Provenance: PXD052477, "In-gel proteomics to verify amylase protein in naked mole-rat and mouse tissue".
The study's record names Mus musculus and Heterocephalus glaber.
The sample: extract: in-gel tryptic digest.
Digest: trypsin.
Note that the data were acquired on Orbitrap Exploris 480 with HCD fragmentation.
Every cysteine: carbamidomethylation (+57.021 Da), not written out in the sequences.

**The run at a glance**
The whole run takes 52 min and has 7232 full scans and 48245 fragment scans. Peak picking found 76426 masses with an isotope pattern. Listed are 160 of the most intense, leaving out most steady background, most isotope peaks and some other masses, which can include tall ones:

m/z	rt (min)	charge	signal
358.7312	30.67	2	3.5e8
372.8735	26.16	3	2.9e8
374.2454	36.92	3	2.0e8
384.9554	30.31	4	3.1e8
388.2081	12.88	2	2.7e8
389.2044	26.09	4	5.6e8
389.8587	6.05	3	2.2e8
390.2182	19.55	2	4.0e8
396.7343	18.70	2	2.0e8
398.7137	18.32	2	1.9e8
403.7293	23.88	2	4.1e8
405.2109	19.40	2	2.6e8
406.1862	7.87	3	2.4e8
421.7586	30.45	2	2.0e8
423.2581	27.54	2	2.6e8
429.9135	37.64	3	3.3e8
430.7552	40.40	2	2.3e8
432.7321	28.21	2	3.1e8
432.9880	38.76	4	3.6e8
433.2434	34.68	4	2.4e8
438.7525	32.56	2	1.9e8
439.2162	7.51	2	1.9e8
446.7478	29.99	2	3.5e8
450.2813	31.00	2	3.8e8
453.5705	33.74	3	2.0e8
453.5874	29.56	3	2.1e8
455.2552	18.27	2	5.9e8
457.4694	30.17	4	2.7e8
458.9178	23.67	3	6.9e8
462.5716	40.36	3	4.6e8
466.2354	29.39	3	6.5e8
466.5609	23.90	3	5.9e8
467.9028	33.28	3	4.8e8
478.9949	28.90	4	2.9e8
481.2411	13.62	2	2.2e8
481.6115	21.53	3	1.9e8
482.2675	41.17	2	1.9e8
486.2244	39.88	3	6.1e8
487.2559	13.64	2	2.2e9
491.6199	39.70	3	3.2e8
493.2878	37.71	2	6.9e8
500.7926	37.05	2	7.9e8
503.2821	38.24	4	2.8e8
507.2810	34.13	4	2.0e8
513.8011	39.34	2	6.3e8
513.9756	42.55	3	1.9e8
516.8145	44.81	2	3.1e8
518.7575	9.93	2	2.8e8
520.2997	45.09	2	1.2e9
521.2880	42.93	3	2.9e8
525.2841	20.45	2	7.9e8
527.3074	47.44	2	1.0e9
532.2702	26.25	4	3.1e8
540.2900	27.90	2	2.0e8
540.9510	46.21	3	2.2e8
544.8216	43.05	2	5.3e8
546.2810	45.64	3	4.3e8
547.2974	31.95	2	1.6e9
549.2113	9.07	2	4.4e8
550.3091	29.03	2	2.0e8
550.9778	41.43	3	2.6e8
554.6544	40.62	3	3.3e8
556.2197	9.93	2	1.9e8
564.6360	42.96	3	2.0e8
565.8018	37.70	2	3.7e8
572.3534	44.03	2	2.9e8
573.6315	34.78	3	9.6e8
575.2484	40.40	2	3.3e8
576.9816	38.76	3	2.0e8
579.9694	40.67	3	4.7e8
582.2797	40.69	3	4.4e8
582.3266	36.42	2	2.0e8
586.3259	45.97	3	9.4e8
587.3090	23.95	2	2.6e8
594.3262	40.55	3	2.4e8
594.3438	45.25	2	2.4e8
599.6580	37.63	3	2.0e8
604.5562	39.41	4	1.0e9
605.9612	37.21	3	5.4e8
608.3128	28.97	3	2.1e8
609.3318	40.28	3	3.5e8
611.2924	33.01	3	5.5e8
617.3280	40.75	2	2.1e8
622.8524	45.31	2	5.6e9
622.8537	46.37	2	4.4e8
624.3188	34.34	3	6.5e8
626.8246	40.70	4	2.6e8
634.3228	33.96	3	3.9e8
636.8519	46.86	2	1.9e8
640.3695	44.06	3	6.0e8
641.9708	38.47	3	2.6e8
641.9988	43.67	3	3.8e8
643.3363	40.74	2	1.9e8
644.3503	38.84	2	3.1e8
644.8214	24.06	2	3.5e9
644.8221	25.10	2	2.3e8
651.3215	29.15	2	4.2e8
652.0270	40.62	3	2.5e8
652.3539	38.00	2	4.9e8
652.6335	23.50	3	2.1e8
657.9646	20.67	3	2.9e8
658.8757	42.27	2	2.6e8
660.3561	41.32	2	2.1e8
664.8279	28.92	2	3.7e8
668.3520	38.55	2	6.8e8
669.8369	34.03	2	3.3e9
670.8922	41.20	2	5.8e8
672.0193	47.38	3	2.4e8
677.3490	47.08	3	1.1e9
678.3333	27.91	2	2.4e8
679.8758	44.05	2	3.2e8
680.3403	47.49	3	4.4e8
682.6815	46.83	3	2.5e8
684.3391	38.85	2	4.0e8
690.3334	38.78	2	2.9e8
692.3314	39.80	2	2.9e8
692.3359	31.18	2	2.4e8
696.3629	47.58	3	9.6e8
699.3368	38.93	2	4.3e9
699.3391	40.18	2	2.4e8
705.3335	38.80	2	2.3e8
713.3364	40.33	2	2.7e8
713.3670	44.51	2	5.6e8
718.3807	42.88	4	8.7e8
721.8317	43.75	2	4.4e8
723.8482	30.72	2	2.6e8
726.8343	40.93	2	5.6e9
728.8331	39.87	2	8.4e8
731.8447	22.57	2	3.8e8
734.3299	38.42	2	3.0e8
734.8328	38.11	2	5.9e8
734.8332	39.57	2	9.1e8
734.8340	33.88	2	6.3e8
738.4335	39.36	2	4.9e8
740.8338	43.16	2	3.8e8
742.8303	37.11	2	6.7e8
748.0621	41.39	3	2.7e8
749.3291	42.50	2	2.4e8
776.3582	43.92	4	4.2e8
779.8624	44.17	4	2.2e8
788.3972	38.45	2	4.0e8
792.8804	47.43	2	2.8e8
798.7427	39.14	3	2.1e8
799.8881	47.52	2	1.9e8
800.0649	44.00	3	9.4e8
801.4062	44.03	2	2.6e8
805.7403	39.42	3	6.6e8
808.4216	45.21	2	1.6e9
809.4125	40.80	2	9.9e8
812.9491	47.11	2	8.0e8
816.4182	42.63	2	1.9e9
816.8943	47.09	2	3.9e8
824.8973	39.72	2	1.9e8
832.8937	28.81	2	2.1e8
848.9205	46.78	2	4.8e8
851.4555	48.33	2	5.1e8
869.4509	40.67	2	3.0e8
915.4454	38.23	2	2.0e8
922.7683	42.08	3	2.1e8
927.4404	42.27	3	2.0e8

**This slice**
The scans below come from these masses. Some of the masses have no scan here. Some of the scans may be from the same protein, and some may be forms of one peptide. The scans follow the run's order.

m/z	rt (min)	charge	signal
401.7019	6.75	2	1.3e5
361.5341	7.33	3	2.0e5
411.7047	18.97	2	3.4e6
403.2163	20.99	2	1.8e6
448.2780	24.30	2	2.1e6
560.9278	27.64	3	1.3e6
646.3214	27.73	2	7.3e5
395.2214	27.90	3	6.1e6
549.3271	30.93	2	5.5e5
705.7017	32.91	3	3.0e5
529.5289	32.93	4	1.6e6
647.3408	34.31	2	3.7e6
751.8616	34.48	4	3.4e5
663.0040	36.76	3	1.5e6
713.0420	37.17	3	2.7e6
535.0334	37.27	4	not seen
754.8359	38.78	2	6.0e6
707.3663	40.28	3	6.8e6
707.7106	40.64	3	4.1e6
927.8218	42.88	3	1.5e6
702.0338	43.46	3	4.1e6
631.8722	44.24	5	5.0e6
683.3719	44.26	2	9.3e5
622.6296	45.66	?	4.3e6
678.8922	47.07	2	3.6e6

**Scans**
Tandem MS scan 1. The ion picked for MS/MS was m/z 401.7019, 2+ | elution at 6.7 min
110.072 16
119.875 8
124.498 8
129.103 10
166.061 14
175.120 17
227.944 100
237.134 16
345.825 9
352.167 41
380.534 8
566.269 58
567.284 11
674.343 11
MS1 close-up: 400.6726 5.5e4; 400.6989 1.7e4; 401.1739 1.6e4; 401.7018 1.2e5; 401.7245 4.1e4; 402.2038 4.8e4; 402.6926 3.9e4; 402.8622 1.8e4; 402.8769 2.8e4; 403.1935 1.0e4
Candidates:
  VHGNYGR (0.95)
Protein: Sorting nexin-4 (Snx4, Q91YJ2, Mus musculus)
Explained peaks:
110.072 16 imm. H
119.875 8 unknown
124.498 8 unknown
129.103 10 unknown
166.061 14 unknown
175.120 17 y(1)
227.944 100 unknown
237.134 16 b(2)
345.825 9 unknown
352.167 41 y(6)(2+)
380.534 8 unknown
566.269 58 y(5)
567.284 11 unknown
674.343 11 unknown

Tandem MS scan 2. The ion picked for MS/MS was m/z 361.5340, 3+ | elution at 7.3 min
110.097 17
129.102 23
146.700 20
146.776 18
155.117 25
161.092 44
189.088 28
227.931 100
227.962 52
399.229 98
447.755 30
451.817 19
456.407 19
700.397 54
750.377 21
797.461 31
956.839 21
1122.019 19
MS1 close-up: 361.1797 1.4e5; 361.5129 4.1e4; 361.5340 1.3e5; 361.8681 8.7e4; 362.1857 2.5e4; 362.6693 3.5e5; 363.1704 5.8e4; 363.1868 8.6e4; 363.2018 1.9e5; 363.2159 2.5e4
Candidates:
  TSPPPGKAEAK (0.90)
Protein: NAD-dependent protein deacetylase sirtuin-2 (Sirt2, A0AAX6RH43, Heterocephalus glaber)
Explained peaks:
110.097 17 unknown
129.102 23 y(1)-H2O
146.700 20 unknown
146.776 18 unknown
155.117 25 unknown
161.092 44 a(2)
189.088 28 b(2)
227.931 100 unknown
227.962 52 unknown
399.229 98 y(8)(2+)
447.755 30 y(9)(2+)
451.817 19 unknown
456.407 19 unknown
700.397 54 y(7)
750.377 21 unknown
797.461 31 unknown
956.839 21 unknown
1122.019 19 unknown

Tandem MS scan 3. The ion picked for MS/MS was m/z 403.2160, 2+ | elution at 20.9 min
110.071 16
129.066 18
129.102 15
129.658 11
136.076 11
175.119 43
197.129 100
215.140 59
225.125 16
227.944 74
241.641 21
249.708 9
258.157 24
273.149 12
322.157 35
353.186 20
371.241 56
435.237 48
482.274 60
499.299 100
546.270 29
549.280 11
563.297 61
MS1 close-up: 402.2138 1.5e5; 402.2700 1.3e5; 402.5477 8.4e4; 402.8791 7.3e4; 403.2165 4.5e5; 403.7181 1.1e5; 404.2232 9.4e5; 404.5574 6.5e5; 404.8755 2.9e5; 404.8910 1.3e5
Candidates: not identified

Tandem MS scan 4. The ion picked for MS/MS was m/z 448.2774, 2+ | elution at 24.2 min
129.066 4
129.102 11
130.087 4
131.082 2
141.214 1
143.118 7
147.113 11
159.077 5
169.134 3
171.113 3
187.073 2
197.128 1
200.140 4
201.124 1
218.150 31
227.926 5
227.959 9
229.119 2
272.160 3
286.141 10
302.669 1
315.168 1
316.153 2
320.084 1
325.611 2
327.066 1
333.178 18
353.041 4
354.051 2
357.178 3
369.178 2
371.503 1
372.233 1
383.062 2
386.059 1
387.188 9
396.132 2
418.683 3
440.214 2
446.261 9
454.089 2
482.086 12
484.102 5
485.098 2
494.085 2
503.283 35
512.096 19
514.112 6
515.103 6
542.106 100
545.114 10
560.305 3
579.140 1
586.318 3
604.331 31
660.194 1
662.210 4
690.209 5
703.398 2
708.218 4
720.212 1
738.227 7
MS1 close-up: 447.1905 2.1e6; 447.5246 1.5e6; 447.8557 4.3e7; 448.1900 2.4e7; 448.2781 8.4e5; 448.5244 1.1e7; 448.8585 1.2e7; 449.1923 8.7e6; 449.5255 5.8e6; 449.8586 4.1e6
Candidates: unknown

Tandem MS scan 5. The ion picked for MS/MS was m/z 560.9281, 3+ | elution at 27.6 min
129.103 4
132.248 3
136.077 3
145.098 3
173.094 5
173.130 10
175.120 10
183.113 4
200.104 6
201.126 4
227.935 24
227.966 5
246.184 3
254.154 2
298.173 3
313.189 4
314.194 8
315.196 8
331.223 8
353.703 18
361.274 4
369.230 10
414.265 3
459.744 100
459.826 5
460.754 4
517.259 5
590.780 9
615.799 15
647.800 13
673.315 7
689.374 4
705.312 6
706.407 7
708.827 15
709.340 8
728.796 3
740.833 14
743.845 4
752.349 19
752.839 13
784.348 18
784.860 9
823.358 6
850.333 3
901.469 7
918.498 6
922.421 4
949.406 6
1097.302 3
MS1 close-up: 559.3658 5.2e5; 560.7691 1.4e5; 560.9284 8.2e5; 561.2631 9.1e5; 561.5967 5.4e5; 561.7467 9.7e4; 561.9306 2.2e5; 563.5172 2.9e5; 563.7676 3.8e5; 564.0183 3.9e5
Candidates:
  LSADNM(ox)DPDFVERR (0.99)
Protein: Sorting nexin-4 (Snx4, Q91YJ2, Mus musculus)
Explained peaks:
129.103 4 unknown
132.248 3 unknown
136.077 3 unknown
145.098 3 unknown
173.094 5 unknown
173.130 10 a(2)
175.120 10 y(1)
183.113 4 b(2)-H2O
200.104 6 unknown
201.126 4 b(2)
227.935 24 unknown
227.966 5 unknown
246.184 3 unknown
254.154 2 b(3)-H2O
298.173 3 unknown
313.189 4 unknown
314.194 8 y(2)-NH3
315.196 8 unknown
331.223 8 y(2)
353.703 18 y(5)(2+)
361.274 4 unknown
369.230 10 unknown
414.265 3 unknown
459.744 100 y(7)(2+)
459.826 5 unknown
460.754 4 unknown
517.259 5 y(8)(2+)
590.780 9 y(9)(2+)
615.799 15 y(10)-CH4SO(2+)
647.800 13 y(10)(2+)
673.315 7 y(11)-CH4SO(2+)
689.374 4 y(5)-NH3
705.312 6 y(11)(2+)
706.407 7 y(5)
708.827 15 unknown
709.340 8 unknown
728.796 3 unknown
740.833 14 y(12)(2+)
743.845 4 unknown
752.349 19 y(13)-CH4SO(2+)
752.839 13 unknown
784.348 18 y(13)(2+)
784.860 9 unknown
823.358 6 unknown
850.333 3 unknown
901.469 7 y(7)-NH3
918.498 6 y(7)
922.421 4 unknown
949.406 6 unknown
1097.302 3 unknown

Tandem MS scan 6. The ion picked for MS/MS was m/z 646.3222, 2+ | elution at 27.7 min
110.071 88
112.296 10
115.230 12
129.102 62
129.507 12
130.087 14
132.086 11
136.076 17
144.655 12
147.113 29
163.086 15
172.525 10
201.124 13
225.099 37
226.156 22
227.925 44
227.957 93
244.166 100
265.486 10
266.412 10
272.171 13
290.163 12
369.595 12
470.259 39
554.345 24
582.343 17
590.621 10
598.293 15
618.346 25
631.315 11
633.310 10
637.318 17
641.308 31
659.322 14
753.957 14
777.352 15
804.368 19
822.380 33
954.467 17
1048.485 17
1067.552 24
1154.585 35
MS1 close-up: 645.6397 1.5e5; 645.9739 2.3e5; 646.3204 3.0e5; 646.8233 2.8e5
Candidates:
  HSLASYYPEPK (0.99)
Protein: Malic enzyme (Me3, A0AAX6Q9T4, Heterocephalus glaber)
Explained peaks:
110.071 88 imm. H
112.296 10 unknown
115.230 12 unknown
129.102 62 y(1)-H2O
129.507 12 unknown
130.087 14 y(1)-NH3
132.086 11 unknown
136.076 17 imm. Y
144.655 12 unknown
147.113 29 y(1)
163.086 15 unknown
172.525 10 unknown
201.124 13 internal SL
225.099 37 b(2)
226.156 22 y(2)-H2O
227.925 44 unknown
227.957 93 unknown
244.166 100 y(2)
265.486 10 unknown
266.412 10 unknown
272.171 13 unknown
290.163 12 unknown
369.595 12 unknown
470.259 39 y(4)
554.345 24 unknown
582.343 17 unknown
590.621 10 unknown
598.293 15 unknown
618.346 25 unknown
631.315 11 unknown
633.310 10 unknown
637.318 17 precursor-H2O(2+)
641.308 31 b(6)-H2O
659.322 14 b(6)
753.957 14 unknown
777.352 15 unknown
804.368 19 b(7)-H2O
822.380 33 b(7)
954.467 17 y(8)
1048.485 17 b(9)
1067.552 24 y(9)
1154.585 35 y(10)

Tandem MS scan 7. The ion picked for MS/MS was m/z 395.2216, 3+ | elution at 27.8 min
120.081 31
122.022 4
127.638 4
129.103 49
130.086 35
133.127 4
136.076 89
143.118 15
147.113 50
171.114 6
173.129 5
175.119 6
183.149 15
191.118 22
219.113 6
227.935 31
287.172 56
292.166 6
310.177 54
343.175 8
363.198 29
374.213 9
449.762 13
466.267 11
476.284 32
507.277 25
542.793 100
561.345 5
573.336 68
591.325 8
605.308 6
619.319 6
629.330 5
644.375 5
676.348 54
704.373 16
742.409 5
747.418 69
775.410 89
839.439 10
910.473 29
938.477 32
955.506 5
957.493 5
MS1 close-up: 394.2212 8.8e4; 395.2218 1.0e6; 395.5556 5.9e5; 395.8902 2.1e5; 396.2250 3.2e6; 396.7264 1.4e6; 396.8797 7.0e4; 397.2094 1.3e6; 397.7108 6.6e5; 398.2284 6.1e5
Candidates:
  VADRLYGVYK (0.99)
Protein: Sorting nexin-4 (Snx4, Q91YJ2, Mus musculus)
Explained peaks:
120.081 31 unknown
122.022 4 unknown
127.638 4 unknown
129.103 49 y(1)-H2O
130.086 35 y(1)-NH3
133.127 4 unknown
136.076 89 imm. Y
143.118 15 a(2)
147.113 50 y(1)
171.114 6 b(2)
173.129 5 unknown
175.119 6 unknown
183.149 15 unknown
191.118 22 unknown
219.113 6 unknown
227.935 31 unknown
287.172 56 unknown
292.166 6 y(2)-H2O
310.177 54 y(2)
343.175 8 internal ADR
363.198 29 y(6)-NH3(2+)
374.213 9 unknown
449.762 13 y(7)(2+)
466.267 11 y(4)
476.284 32 unknown
507.277 25 y(8)(2+)
542.793 100 y(9)(2+)
561.345 5 unknown
573.336 68 unknown
591.325 8 unknown
605.308 6 unknown
619.319 6 unknown
629.330 5 y(5)
644.375 5 unknown
676.348 54 unknown
704.373 16 unknown
742.409 5 y(6)
747.418 69 a(7)
775.410 89 b(7)
839.439 10 unknown
910.473 29 unknown
938.477 32 unknown
955.506 5 unknown
957.493 5 unknown

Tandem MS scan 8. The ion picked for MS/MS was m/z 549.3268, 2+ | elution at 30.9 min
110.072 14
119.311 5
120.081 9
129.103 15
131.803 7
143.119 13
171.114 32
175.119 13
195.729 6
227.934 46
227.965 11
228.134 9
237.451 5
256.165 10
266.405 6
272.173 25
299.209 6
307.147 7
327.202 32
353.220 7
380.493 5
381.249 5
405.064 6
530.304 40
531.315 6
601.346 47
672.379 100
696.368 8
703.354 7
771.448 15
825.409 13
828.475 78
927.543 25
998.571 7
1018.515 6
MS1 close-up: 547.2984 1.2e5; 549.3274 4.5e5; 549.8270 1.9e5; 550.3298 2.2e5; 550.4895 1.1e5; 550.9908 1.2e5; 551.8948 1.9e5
Candidates:
  VAVGVAAGGAGLR (0.99)
Protein: Synaptotagmin-5 (SYT5, A0A0P6J6C7, Heterocephalus glaber)
Explained peaks:
110.072 14 unknown
119.311 5 unknown
120.081 9 unknown
129.103 15 unknown
131.803 7 unknown
143.119 13 a(2)
171.114 32 b(2)
175.119 13 y(1)
195.729 6 unknown
227.934 46 unknown
227.965 11 unknown
228.134 9 internal AVG
237.451 5 unknown
256.165 10 internal VGV
266.405 6 unknown
272.173 25 unknown
299.209 6 a(4)
307.147 7 unknown
327.202 32 b(4)
353.220 7 unknown
380.493 5 unknown
381.249 5 unknown
405.064 6 unknown
530.304 40 y(6)
531.315 6 unknown
601.346 47 y(7)
672.379 100 y(8)
696.368 8 unknown
703.354 7 unknown
771.448 15 y(9)
825.409 13 unknown
828.475 78 y(10)
927.543 25 y(11)
998.571 7 y(12)
1018.515 6 unknown

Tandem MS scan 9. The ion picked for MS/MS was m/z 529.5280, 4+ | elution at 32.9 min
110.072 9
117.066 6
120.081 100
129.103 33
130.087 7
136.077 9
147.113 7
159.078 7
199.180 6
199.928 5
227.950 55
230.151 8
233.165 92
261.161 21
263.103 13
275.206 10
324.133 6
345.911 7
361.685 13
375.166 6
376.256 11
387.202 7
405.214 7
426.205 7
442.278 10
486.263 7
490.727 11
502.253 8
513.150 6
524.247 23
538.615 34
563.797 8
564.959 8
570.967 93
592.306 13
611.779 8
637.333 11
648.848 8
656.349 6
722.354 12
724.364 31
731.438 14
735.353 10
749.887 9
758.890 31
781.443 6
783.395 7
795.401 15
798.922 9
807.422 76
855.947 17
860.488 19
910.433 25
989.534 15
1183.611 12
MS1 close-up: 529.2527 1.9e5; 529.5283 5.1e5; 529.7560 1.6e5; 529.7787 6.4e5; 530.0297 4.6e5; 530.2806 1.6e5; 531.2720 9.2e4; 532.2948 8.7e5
Candidates:
  FIGSPPGYIGHEEGGQLTKK (0.99)
Protein: Mitochondrial disaggregase (Clpb, Q60649, Mus musculus)
Explained peaks:
110.072 9 imm. H
117.066 6 unknown
120.081 100 imm. F
129.103 33 y(1)-H2O
130.087 7 y(1)-NH3
136.077 9 imm. Y
147.113 7 y(1)
159.078 7 unknown
199.180 6 unknown
199.928 5 unknown
227.950 55 unknown
230.151 8 internal TK
233.165 92 a(2)
261.161 21 b(2)
263.103 13 unknown
275.206 10 y(2)
324.133 6 internal GHE
345.911 7 unknown
361.685 13 unknown
375.166 6 unknown
376.256 11 y(3)
387.202 7 b(4)-H2O
405.214 7 b(4)
426.205 7 unknown
442.278 10 unknown
486.263 7 y(9)-H2O(2+)
490.727 11 unknown
502.253 8 unknown
513.150 6 unknown
524.247 23 unknown
538.615 34 y(15)(3+)
563.797 8 b(11)(2+)
564.959 8 unknown
570.967 93 y(16)(3+)
592.306 13 y(11)(2+)
611.779 8 unknown
637.333 11 unknown
648.848 8 y(12)(2+)
656.349 6 b(7)
722.354 12 unknown
724.364 31 unknown
731.438 14 y(7)
735.353 10 unknown
749.887 9 y(14)-H2O(2+)
758.890 31 y(14)(2+)
781.443 6 unknown
783.395 7 unknown
795.401 15 unknown
798.922 9 unknown
807.422 76 y(15)(2+)
855.947 17 y(16)(2+)
860.488 19 y(8)
910.433 25 unknown
989.534 15 y(9)
1183.611 12 y(11)

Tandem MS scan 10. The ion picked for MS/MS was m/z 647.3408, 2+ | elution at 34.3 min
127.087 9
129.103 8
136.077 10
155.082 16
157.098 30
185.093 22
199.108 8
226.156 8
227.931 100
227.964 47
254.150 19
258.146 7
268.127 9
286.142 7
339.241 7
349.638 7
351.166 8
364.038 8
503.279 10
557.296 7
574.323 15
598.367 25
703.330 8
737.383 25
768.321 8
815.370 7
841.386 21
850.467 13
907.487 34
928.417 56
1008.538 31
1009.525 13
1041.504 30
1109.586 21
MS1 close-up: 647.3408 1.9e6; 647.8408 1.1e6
Candidates:
  SPTTGLYANLEK (0.99)
Protein: NAD-dependent protein deacetylase sirtuin-2 (Sirt2, A0AAX6RH43, Heterocephalus glaber)
Explained peaks:
127.087 9 unknown
129.103 8 y(1)-H2O
136.077 10 imm. Y
155.082 16 unknown
157.098 30 a(2)
185.093 22 b(2)
199.108 8 unknown
226.156 8 unknown
227.931 100 unknown
227.964 47 unknown
254.150 19 unknown
258.146 7 a(3)
268.127 9 b(3)-H2O
286.142 7 b(3)
339.241 7 unknown
349.638 7 unknown
351.166 8 unknown
364.038 8 unknown
503.279 10 y(4)
557.296 7 b(6)
574.323 15 y(5)
598.367 25 unknown
703.330 8 unknown
737.383 25 y(6)
768.321 8 unknown
815.370 7 unknown
841.386 21 unknown
850.467 13 y(7)
907.487 34 y(8)
928.417 56 unknown
1008.538 31 y(9)
1009.525 13 unknown
1041.504 30 unknown
1109.586 21 y(10)

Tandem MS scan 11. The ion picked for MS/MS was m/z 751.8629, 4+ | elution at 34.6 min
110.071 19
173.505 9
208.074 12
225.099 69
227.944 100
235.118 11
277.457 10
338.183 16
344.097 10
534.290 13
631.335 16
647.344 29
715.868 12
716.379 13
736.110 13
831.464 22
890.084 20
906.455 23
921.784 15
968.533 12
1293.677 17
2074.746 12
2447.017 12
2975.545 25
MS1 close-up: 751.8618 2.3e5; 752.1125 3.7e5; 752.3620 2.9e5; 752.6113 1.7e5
Candidates:
  SHLNQEKEM(ox)FAQDHPEVHSLEEVVR (0.90)
Protein: Malic enzyme (Me3, A0AAX6Q9T4, Heterocephalus glaber)
Explained peaks:
110.071 19 imm. H
173.505 9 unknown
208.074 12 unknown
225.099 69 b(2)
227.944 100 unknown
235.118 11 internal HP
277.457 10 unknown
338.183 16 b(3)
344.097 10 unknown
534.290 13 y(9)(2+)
631.335 16 y(5)
647.344 29 y(11)(2+)
715.868 12 y(12)(2+)
716.379 13 unknown
736.110 13 unknown
831.464 22 y(7)
890.084 20 unknown
906.455 23 unknown
921.784 15 unknown
968.533 12 y(8)
1293.677 17 y(11)
2074.746 12 unknown
2447.017 12 unknown
2975.545 25 unknown

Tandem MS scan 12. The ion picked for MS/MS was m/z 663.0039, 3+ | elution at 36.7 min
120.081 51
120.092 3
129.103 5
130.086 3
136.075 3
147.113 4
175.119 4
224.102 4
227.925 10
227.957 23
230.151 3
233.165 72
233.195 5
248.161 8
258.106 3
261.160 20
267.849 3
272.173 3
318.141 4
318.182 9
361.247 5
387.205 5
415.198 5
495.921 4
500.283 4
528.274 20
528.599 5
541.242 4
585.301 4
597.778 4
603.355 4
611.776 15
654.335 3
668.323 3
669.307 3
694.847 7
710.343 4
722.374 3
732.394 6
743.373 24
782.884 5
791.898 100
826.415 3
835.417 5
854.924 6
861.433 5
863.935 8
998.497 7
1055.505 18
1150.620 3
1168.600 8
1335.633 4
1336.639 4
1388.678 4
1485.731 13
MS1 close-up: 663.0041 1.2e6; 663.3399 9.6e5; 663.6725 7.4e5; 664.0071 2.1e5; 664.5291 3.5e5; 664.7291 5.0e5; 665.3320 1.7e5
Against scan 9, the neutral mass is about 128.09 Da lighter. Shared peaks include that scan's b(2) and y(1). Moved by the same mass: scan 9's y(3) to 248.161 (y(2) here), y(7) to 603.355 (y(6) here), y(8) to 732.394 (y(7) here), y(9) to 861.433 (y(8) here), y(11) to 1055.505 (y(10) here).
Candidates:
  FIGSPPGYIGHEEGGQLTK (0.99)
Protein: Mitochondrial disaggregase (Clpb, Q60649, Mus musculus)
Explained peaks:
120.081 51 imm. F
120.092 3 unknown
129.103 5 y(1)-H2O
130.086 3 y(1)-NH3
136.075 3 imm. Y
147.113 4 y(1)
175.119 4 unknown
224.102 4 unknown
227.925 10 unknown
227.957 23 unknown
230.151 3 y(2)-H2O
233.165 72 a(2)
233.195 5 unknown
248.161 8 y(2)
258.106 3 unknown
261.160 20 b(2)
267.849 3 unknown
272.173 3 unknown
318.141 4 unknown
318.182 9 b(3)
361.247 5 y(3)
387.205 5 b(4)-H2O
415.198 5 internal PPGY
495.921 4 unknown
500.283 4 unknown
528.274 20 unknown
528.599 5 unknown
541.242 4 unknown
585.301 4 internal PPGYIG
597.778 4 unknown
603.355 4 y(6)
611.776 15 unknown
654.335 3 unknown
668.323 3 unknown
669.307 3 unknown
694.847 7 y(13)(2+)
710.343 4 unknown
722.374 3 unknown
732.394 6 y(7)
743.373 24 y(14)(2+)
782.884 5 y(15)-H2O(2+)
791.898 100 y(15)(2+)
826.415 3 y(16)-H2O(2+)
835.417 5 y(16)(2+)
854.924 6 y(17)-H2O(2+)
861.433 5 y(8)
863.935 8 y(17)(2+)
998.497 7 y(9)
1055.505 18 y(10)
1150.620 3 unknown
1168.600 8 y(11)
1335.633 4 unknown
1336.639 4 unknown
1388.678 4 y(13)
1485.731 13 y(14)

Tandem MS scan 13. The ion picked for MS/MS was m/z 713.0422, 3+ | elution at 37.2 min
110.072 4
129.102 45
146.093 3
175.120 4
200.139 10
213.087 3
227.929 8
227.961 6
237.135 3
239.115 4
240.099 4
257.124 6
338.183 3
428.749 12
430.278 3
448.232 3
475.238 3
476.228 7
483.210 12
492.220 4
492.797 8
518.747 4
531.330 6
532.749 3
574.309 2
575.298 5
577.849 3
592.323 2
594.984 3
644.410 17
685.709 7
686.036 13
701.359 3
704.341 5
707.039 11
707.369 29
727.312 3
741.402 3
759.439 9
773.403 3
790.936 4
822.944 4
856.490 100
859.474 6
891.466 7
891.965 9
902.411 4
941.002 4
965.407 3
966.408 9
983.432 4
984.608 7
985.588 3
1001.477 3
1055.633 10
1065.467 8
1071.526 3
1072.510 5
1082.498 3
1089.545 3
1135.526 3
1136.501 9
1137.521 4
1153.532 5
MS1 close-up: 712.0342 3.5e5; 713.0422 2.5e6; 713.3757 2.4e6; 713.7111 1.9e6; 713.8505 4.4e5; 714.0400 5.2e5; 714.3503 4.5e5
Candidates:
  QQVHVEM(ox)DVAKPDLTAALR (0.99)
Protein: Glial fibrillary acidic protein (Gfap, P03995, Mus musculus)
Explained peaks:
110.072 4 imm. H
129.102 45 unknown
146.093 3 unknown
175.120 4 y(1)
200.139 10 internal AK
213.087 3 internal PD
227.929 8 unknown
227.961 6 unknown
237.135 3 internal VH
239.115 4 b(2)-H2O
240.099 4 b(2)-NH3
257.124 6 b(2)
338.183 3 b(3)-H2O
428.749 12 y(8)(2+)
430.278 3 y(4)
448.232 3 unknown
475.238 3 b(4)-H2O
476.228 7 b(4)-NH3
483.210 12 b(8)-H2O(2+)
492.220 4 b(8)(2+)
492.797 8 y(9)(2+)
518.747 4 unknown
531.330 6 y(5)
532.749 3 b(9)-H2O(2+)
574.309 2 b(5)-H2O
575.298 5 b(5)-NH3
577.849 3 y(11)(2+)
592.323 2 b(5)
594.984 3 unknown
644.410 17 y(6)
685.709 7 unknown
686.036 13 unknown
701.359 3 unknown
704.341 5 b(6)-NH3
707.039 11 precursor-H2O(3+)
707.369 29 precursor-NH3(3+)
727.312 3 unknown
741.402 3 y(14)-CH4SO(2+)
759.439 9 y(7)
773.403 3 y(14)(2+)
790.936 4 y(15)-CH4SO(2+)
822.944 4 y(15)(2+)
856.490 100 y(8)
859.474 6 y(16)-CH4SO(2+)
891.466 7 y(16)(2+)
891.965 9 y(16)(2+)+i
902.411 4 unknown
941.002 4 y(17)(2+)
965.407 3 b(8)-H2O
966.408 9 b(8)-NH3
983.432 4 b(8)
984.608 7 unknown
985.588 3 unknown
1001.477 3 unknown
1055.633 10 y(10)
1065.467 8 b(9)-NH3
1071.526 3 unknown
1072.510 5 unknown
1082.498 3 b(9)
1089.545 3 unknown
1135.526 3 b(10)-H2O
1136.501 9 b(10)-NH3
1137.521 4 unknown
1153.532 5 b(10)

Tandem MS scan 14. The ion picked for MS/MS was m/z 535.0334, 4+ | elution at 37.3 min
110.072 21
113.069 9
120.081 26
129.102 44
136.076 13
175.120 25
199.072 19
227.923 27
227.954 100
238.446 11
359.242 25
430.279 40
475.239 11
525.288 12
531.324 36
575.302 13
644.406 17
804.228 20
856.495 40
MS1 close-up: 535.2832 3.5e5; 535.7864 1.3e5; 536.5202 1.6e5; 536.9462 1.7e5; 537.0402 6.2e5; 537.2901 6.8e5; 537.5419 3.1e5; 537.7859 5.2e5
Same neutral mass as scan 13, at another charge and at about the same time. Shared peaks include that scan's y(1), y(4), y(5), y(6) and y(8).
Candidates:
  QQVHVEM(ox)DVAKPDLTAALR (0.90)
Protein: Glial fibrillary acidic protein (Gfap, P03995, Mus musculus)
Explained peaks:
110.072 21 imm. H
113.069 9 unknown
120.081 26 unknown
129.102 44 unknown
136.076 13 unknown
175.120 25 y(1)
199.072 19 unknown
227.923 27 unknown
227.954 100 unknown
238.446 11 unknown
359.242 25 y(3)
430.279 40 y(4)
475.239 11 b(4)-H2O
525.288 12 unknown
531.324 36 y(5)
575.302 13 b(5)-NH3
644.406 17 y(6)
804.228 20 unknown
856.495 40 y(8)

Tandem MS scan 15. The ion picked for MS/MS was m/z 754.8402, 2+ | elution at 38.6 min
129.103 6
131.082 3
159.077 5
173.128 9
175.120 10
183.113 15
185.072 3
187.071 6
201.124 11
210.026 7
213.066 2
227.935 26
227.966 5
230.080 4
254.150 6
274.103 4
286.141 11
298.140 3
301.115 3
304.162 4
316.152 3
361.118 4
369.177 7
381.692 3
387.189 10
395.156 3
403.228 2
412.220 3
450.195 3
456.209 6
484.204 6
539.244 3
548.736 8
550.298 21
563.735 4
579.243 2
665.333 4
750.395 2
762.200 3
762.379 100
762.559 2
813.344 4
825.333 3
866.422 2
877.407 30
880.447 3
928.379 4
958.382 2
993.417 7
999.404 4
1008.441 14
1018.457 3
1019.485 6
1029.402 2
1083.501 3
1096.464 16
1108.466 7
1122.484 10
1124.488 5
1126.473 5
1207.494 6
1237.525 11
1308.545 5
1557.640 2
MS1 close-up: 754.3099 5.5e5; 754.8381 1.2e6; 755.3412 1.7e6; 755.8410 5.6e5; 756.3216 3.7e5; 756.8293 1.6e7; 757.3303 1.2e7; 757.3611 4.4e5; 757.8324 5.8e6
Candidates:
  LSADNMDPDFVER (0.99)
Protein: Sorting nexin-4 (Snx4, Q91YJ2, Mus musculus)
Explained peaks:
129.103 6 unknown
131.082 3 internal SA-CO
159.077 5 internal SA
173.128 9 a(2)
175.120 10 y(1)
183.113 15 b(2)-H2O
185.072 3 unknown
187.071 6 internal AD
201.124 11 b(2)
210.026 7 unknown
213.066 2 unknown
227.935 26 unknown
227.966 5 unknown
230.080 4 unknown
254.150 6 b(3)-H2O
274.103 4 internal SAD
286.141 11 unknown
298.140 3 unknown
301.115 3 internal ADN
304.162 4 y(2)
316.152 3 unknown
361.118 4 internal DNM
369.177 7 b(4)-H2O
381.692 3 y(6)(2+)
387.189 10 b(4)
395.156 3 unknown
403.228 2 y(3)
412.220 3 unknown
450.195 3 unknown
456.209 6 unknown
484.204 6 b(5)-NH3
539.244 3 unknown
548.736 8 unknown
550.298 21 y(4)
563.735 4 unknown
579.243 2 unknown
665.333 4 y(5)
750.395 2 unknown
762.200 3 unknown
762.379 100 y(6)
762.559 2 unknown
813.344 4 unknown
825.333 3 unknown
866.422 2 unknown
877.407 30 y(7)
880.447 3 unknown
928.379 4 unknown
958.382 2 unknown
993.417 7 unknown
999.404 4 unknown
1008.441 14 y(8)
1018.457 3 unknown
1019.485 6 unknown
1029.402 2 unknown
1083.501 3 unknown
1096.464 16 unknown
1108.466 7 unknown
1122.484 10 y(9)
1124.488 5 unknown
1126.473 5 unknown
1207.494 6 unknown
1237.525 11 y(10)
1308.545 5 y(11)
1557.640 2 unknown

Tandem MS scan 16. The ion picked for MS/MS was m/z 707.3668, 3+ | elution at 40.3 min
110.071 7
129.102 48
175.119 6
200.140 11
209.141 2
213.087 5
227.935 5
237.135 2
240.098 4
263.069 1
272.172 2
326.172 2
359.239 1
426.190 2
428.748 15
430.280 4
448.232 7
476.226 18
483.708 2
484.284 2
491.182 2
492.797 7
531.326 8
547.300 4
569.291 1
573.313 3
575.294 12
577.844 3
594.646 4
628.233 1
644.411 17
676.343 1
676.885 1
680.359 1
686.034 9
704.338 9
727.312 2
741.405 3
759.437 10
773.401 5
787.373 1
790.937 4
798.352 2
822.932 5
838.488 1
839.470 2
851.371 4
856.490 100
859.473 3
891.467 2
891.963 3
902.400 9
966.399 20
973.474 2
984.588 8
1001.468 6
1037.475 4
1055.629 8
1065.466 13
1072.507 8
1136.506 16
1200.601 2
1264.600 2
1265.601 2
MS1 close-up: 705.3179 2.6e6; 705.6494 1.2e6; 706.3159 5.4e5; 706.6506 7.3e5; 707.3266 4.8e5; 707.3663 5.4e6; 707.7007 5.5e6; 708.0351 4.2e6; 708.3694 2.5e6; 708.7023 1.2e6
Against scan 14, the neutral mass is about 17.03 Da lighter. Recurring here: that scan's y(1), y(3), y(4), y(5), y(6) and y(8).
Candidates:
  (pyro)-QQVHVEM(ox)DVAKPDLTAALR (0.99)
Protein: Glial fibrillary acidic protein (Gfap, P03995, Mus musculus)
Explained peaks:
110.071 7 imm. H
129.102 48 unknown
175.119 6 y(1)
200.140 11 internal AK
209.141 2 internal VH-CO
213.087 5 internal PD
227.935 5 unknown
237.135 2 internal VH
240.098 4 b(2)
263.069 1 internal M(ox)D
272.172 2 unknown
326.172 2 internal PDL
359.239 1 y(3)
426.190 2 b(7)(2+)
428.748 15 y(8)(2+)
430.280 4 y(4)
448.232 7 a(4)
476.226 18 b(4)
483.708 2 b(8)(2+)
484.284 2 y(9)-NH3(2+)
491.182 2 internal VEM(ox)D
492.797 7 y(9)(2+)
531.326 8 y(5)
547.300 4 a(5)
569.291 1 internal PDLTAA
573.313 3 unknown
575.294 12 b(5)
577.844 3 y(11)(2+)
594.646 4 y(16)(3+)
628.233 1 unknown
644.411 17 y(6)
676.343 1 a(6)
676.885 1 unknown
680.359 1 unknown
686.034 9 precursor-CH4SO(3+)
704.338 9 b(6)
727.312 2 unknown
741.405 3 y(14)-CH4SO(2+)
759.437 10 y(7)
773.401 5 y(14)(2+)
787.373 1 b(7)-CH4SO
790.937 4 y(15)-CH4SO(2+)
798.352 2 unknown
822.932 5 y(15)(2+)
838.488 1 unknown
839.470 2 y(8)-NH3
851.371 4 b(7)
856.490 100 y(8)
859.473 3 unknown
891.467 2 y(16)(2+)
891.963 3 y(16)(2+)+i
902.400 9 b(8)-CH4SO
966.399 20 b(8)
973.474 2 unknown
984.588 8 y(9)
1001.468 6 b(9)-CH4SO
1037.475 4 a(9)
1055.629 8 y(10)
1065.466 13 b(9)
1072.507 8 b(10)-CH4SO
1136.506 16 b(10)
1200.601 2 b(11)-CH4SO
1264.600 2 b(11)
1265.601 2 b(11)+i

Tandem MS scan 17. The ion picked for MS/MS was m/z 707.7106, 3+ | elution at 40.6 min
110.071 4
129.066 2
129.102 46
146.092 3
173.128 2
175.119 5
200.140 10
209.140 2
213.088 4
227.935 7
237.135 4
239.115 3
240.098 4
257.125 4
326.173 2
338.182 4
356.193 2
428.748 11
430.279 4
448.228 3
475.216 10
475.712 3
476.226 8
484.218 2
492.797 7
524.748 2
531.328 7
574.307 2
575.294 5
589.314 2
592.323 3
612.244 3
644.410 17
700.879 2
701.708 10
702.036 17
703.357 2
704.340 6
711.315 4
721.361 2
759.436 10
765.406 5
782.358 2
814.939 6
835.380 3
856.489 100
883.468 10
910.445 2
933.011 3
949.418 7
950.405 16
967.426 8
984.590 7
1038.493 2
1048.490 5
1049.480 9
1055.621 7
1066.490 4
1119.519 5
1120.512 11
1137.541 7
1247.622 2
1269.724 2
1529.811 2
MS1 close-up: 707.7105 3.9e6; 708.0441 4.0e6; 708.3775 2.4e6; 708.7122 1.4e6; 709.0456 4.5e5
Compared with scan 14, the neutral mass is about 15.99 Da lighter. The peaks in common include scan 14's y(1), y(4), y(5), y(6) and y(8).
Candidates:
  QQVHVEMDVAKPDLTAALR (0.99)
Protein: Glial fibrillary acidic protein (Gfap, P03995, Mus musculus)
Explained peaks:
110.071 4 imm. H
129.066 2 unknown
129.102 46 unknown
146.092 3 unknown
173.128 2 unknown
175.119 5 y(1)
200.140 10 internal AK
209.140 2 internal VH-CO
213.088 4 internal PD
227.935 7 unknown
237.135 4 internal VH
239.115 3 b(2)-H2O
240.098 4 b(2)-NH3
257.125 4 b(2)
326.173 2 internal PDL
338.182 4 b(3)-H2O
356.193 2 b(3)
428.748 11 y(8)(2+)
430.279 4 y(4)
448.228 3 unknown
475.216 10 b(8)-H2O(2+)
475.712 3 b(8)-NH3(2+)
476.226 8 b(4)-NH3
484.218 2 b(8)(2+)
492.797 7 y(9)(2+)
524.748 2 b(9)-H2O(2+)
531.328 7 y(5)
574.307 2 b(5)-H2O
575.294 5 b(5)-NH3
589.314 2 y(16)(3+)
592.323 3 b(5)
612.244 3 unknown
644.410 17 y(6)
700.879 2 y(13)(2+)
701.708 10 precursor-H2O(3+)
702.036 17 precursor-NH3(3+)
703.357 2 b(6)-H2O
704.340 6 b(6)-NH3
711.315 4 unknown
721.361 2 b(6)
759.436 10 y(7)
765.406 5 y(14)(2+)
782.358 2 unknown
814.939 6 y(15)(2+)
835.380 3 b(7)-NH3
856.489 100 y(8)
883.468 10 y(16)(2+)
910.445 2 unknown
933.011 3 y(17)(2+)
949.418 7 b(8)-H2O
950.405 16 b(8)-NH3
967.426 8 b(8)
984.590 7 y(9)
1038.493 2 unknown
1048.490 5 b(9)-H2O
1049.480 9 b(9)-NH3
1055.621 7 y(10)
1066.490 4 b(9)
1119.519 5 b(10)-H2O
1120.512 11 b(10)-NH3
1137.541 7 b(10)
1247.622 2 b(11)-H2O
1269.724 2 y(12)
1529.811 2 y(14)

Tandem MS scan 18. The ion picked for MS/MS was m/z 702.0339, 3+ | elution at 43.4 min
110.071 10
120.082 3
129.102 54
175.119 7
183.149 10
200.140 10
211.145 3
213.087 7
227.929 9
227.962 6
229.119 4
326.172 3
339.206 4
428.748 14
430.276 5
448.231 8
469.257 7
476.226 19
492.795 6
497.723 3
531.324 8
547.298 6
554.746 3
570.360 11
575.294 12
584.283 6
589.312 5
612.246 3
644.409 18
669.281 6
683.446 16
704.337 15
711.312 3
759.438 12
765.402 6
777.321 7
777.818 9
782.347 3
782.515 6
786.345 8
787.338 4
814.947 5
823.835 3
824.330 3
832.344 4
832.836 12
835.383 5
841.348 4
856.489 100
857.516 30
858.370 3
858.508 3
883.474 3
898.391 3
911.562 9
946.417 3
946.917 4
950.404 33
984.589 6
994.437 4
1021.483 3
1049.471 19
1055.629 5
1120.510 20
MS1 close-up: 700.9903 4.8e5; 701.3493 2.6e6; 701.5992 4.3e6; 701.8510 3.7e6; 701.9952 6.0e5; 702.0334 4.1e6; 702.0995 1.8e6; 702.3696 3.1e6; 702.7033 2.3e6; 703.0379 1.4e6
Compared with scan 16, the neutral mass is about 16.00 Da lighter. Recurring here: scan 16's y(5), y(6), y(7), y(8), y(8)(2+), y(9), y(9)(2+) and y(10). Moved by the same mass, divided by the ion's charge: scan 16's b(7) to 835.383, b(8) to 950.404, b(9) to 1049.471, b(10) to 1120.510, y(14)(2+) to 765.402.
Candidates:
  (pyro)-QQVHVEMDVAKPDLTAALR (0.99)
Protein: Glial fibrillary acidic protein (Gfap, P03995, Mus musculus)
Explained peaks:
110.071 10 imm. H
120.082 3 unknown
129.102 54 unknown
175.119 7 y(1)
183.149 10 unknown
200.140 10 internal AK
211.145 3 unknown
213.087 7 internal PD
227.929 9 unknown
227.962 6 unknown
229.119 4 internal VE
326.172 3 internal PDL
339.206 4 unknown
428.748 14 y(8)(2+)
430.276 5 y(4)
448.231 8 a(4)
469.257 7 unknown
476.226 19 b(4)
492.795 6 y(9)(2+)
497.723 3 unknown
531.324 8 y(5)
547.298 6 a(5)
554.746 3 unknown
570.360 11 unknown
575.294 12 b(5)
584.283 6 unknown
589.312 5 y(16)(3+)
612.246 3 unknown
644.409 18 y(6)
669.281 6 unknown
683.446 16 unknown
704.337 15 b(6)
711.312 3 unknown
759.438 12 y(7)
765.402 6 y(14)(2+)
777.321 7 unknown
777.818 9 unknown
782.347 3 unknown
782.515 6 unknown
786.345 8 unknown
787.338 4 unknown
814.947 5 y(15)(2+)
823.835 3 unknown
824.330 3 unknown
832.344 4 unknown
832.836 12 unknown
835.383 5 b(7)
841.348 4 unknown
856.489 100 y(8)
857.516 30 unknown
858.370 3 unknown
858.508 3 unknown
883.474 3 y(16)(2+)
898.391 3 unknown
911.562 9 unknown
946.417 3 unknown
946.917 4 unknown
950.404 33 b(8)
984.589 6 y(9)
994.437 4 unknown
1021.483 3 a(9)
1049.471 19 b(9)
1055.629 5 y(10)
1120.510 20 b(10)

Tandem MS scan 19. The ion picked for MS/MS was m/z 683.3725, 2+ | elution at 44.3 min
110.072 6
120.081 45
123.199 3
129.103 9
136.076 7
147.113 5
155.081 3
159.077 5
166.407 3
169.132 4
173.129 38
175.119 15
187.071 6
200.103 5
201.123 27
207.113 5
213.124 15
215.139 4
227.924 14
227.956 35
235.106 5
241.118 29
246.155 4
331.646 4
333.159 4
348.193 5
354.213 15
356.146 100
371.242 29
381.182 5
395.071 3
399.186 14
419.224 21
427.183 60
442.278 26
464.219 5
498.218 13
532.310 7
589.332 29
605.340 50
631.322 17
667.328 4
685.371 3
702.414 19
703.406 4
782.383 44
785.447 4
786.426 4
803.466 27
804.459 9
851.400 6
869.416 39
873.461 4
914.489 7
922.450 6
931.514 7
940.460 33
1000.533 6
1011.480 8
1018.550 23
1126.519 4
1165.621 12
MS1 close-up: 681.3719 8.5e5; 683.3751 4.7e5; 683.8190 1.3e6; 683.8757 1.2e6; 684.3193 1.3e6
Candidates:
  SLFSQTLGLGSQK (0.99)
Protein: NAD-dependent protein deacetylase sirtuin-2 (Sirt2, A0AAX6RH43, Heterocephalus glaber)
Explained peaks:
110.072 6 unknown
120.081 45 imm. F
123.199 3 unknown
129.103 9 y(1)-H2O
136.076 7 unknown
147.113 5 y(1)
155.081 3 unknown
159.077 5 unknown
166.407 3 unknown
169.132 4 unknown
173.129 38 a(2)
175.119 15 unknown
187.071 6 unknown
200.103 5 unknown
201.123 27 b(2)
207.113 5 unknown
213.124 15 unknown
215.139 4 unknown
227.924 14 unknown
227.956 35 unknown
235.106 5 unknown
241.118 29 unknown
246.155 4 unknown
331.646 4 unknown
333.159 4 unknown
348.193 5 b(3)
354.213 15 unknown
356.146 100 unknown
371.242 29 unknown
381.182 5 unknown
395.071 3 unknown
399.186 14 unknown
419.224 21 y(4)
427.183 60 unknown
442.278 26 unknown
464.219 5 unknown
498.218 13 unknown
532.310 7 y(5)
589.332 29 y(6)
605.340 50 unknown
631.322 17 unknown
667.328 4 unknown
685.371 3 unknown
702.414 19 y(7)
703.406 4 unknown
782.383 44 unknown
785.447 4 y(8)-H2O
786.426 4 y(8)-NH3
803.466 27 y(8)
804.459 9 unknown
851.400 6 unknown
869.416 39 unknown
873.461 4 unknown
914.489 7 y(9)-NH3
922.450 6 unknown
931.514 7 y(9)
940.460 33 unknown
1000.533 6 y(10)-H2O
1011.480 8 unknown
1018.550 23 y(10)
1126.519 4 unknown
1165.621 12 y(11)

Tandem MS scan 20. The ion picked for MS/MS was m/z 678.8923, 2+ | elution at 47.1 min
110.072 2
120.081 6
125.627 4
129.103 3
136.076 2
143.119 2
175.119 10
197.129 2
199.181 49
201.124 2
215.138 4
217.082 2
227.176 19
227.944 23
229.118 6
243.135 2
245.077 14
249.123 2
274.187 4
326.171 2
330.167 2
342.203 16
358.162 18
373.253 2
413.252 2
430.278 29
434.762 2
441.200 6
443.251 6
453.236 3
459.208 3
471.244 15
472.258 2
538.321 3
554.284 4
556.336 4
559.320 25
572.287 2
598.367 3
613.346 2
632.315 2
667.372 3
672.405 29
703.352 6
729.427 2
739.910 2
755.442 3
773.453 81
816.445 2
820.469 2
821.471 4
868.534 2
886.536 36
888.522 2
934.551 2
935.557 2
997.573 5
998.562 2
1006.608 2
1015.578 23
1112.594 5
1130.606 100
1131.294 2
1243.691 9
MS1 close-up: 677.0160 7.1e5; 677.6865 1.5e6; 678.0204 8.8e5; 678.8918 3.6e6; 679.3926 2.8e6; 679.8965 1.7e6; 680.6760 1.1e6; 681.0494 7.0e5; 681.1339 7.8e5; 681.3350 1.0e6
Candidates:
  LLDELTLEGVVR (0.99)
Protein: NAD-dependent protein deacetylase sirtuin-2 (Sirt2, A0AAX6RH43, Heterocephalus glaber)
Explained peaks:
110.072 2 unknown
120.081 6 unknown
125.627 4 unknown
129.103 3 unknown
136.076 2 unknown
143.119 2 unknown
175.119 10 y(1)
197.129 2 internal LT-H2O
199.181 49 a(2)
201.124 2 internal LD-CO
215.138 4 internal LT
217.082 2 internal DE-CO
227.176 19 b(2)
227.944 23 unknown
229.118 6 internal LD
243.135 2 internal EL
245.077 14 internal DE
249.123 2 unknown
274.187 4 y(2)
326.171 2 unknown
330.167 2 unknown
342.203 16 b(3)
358.162 18 internal LDE
373.253 2 y(3)
413.252 2 y(4)-NH3
430.278 29 y(4)
434.762 2 y(8)-H2O(2+)
441.200 6 unknown
443.251 6 a(4)
453.236 3 b(4)-H2O
459.208 3 internal DELT
471.244 15 b(4)
472.258 2 unknown
538.321 3 unknown
554.284 4 unknown
556.336 4 unknown
559.320 25 y(5)
572.287 2 unknown
598.367 3 unknown
613.346 2 y(11)-H2O(2+)
632.315 2 unknown
667.372 3 b(6)-H2O
672.405 29 y(6)
703.352 6 unknown
729.427 2 unknown
739.910 2 unknown
755.442 3 y(7)-H2O
773.453 81 y(7)
816.445 2 unknown
820.469 2 unknown
821.471 4 unknown
868.534 2 y(8)-H2O
886.536 36 y(8)
888.522 2 unknown
934.551 2 unknown
935.557 2 unknown
997.573 5 y(9)-H2O
998.562 2 unknown
1006.608 2 unknown
1015.578 23 y(9)
1112.594 5 y(10)-H2O
1130.606 100 y(10)
1131.294 2 unknown
1243.691 9 y(11)

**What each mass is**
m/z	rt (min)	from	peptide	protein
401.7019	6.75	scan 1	VHGNYGR	Snx4
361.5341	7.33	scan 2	TSPPPGKAEAK	Sirt2
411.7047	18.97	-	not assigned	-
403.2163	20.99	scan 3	not assigned	-
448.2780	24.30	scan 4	not assigned	-
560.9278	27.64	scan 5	LSADNM(ox)DPDFVERR	Snx4
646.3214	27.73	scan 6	HSLASYYPEPK	Me3
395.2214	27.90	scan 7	VADRLYGVYK	Snx4
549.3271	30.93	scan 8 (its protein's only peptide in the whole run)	VAVGVAAGGAGLR	SYT5 (rests on one peptide)
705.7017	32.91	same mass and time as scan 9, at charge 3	FIGSPPGYIGHEEGGQLTKK	Clpb
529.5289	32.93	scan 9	FIGSPPGYIGHEEGGQLTKK	Clpb
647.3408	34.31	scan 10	SPTTGLYANLEK	Sirt2
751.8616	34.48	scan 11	SHLNQEKEM(ox)FAQDHPEVHSLEEVVR	Me3
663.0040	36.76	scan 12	FIGSPPGYIGHEEGGQLTK	Clpb
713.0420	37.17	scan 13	QQVHVEM(ox)DVAKPDLTAALR	Gfap
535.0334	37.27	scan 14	QQVHVEM(ox)DVAKPDLTAALR	Gfap
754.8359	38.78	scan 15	LSADNMDPDFVER	Snx4
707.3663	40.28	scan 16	(pyro)-QQVHVEM(ox)DVAKPDLTAALR	Gfap
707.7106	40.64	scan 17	QQVHVEMDVAKPDLTAALR	Gfap
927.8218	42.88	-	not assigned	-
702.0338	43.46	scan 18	(pyro)-QQVHVEMDVAKPDLTAALR	Gfap
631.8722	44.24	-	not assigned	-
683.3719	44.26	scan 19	SLFSQTLGLGSQK	Sirt2
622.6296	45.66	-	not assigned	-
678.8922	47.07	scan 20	LLDELTLEGVVR	Sirt2

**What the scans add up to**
- Scans 1, 5, 7 and 15: 4 peptides of Sorting nexin-4 (Snx4, Q91YJ2, Mus musculus). These scans cover residues 141-154 and 244-260 of its 450 residues.
- Scans 2, 10, 19 and 20: 4 peptides of NAD-dependent protein deacetylase sirtuin-2 (Sirt2, A0AAX6RH43, Heterocephalus glaber). These scans cover residues 192-204, 207-218, 247-258 and 560-570 of its 578 residues.
- Scans 6 and 11: 2 peptides of Malic enzyme (Me3, A0AAX6Q9T4, Heterocephalus glaber). These scans cover residues 380-404 and 559-569 of its 604 residues.
- Scans 9 and 12: 2 peptides of Mitochondrial disaggregase (Clpb, Q60649, Mus musculus). These scans cover residues 393-412 of its 677 residues.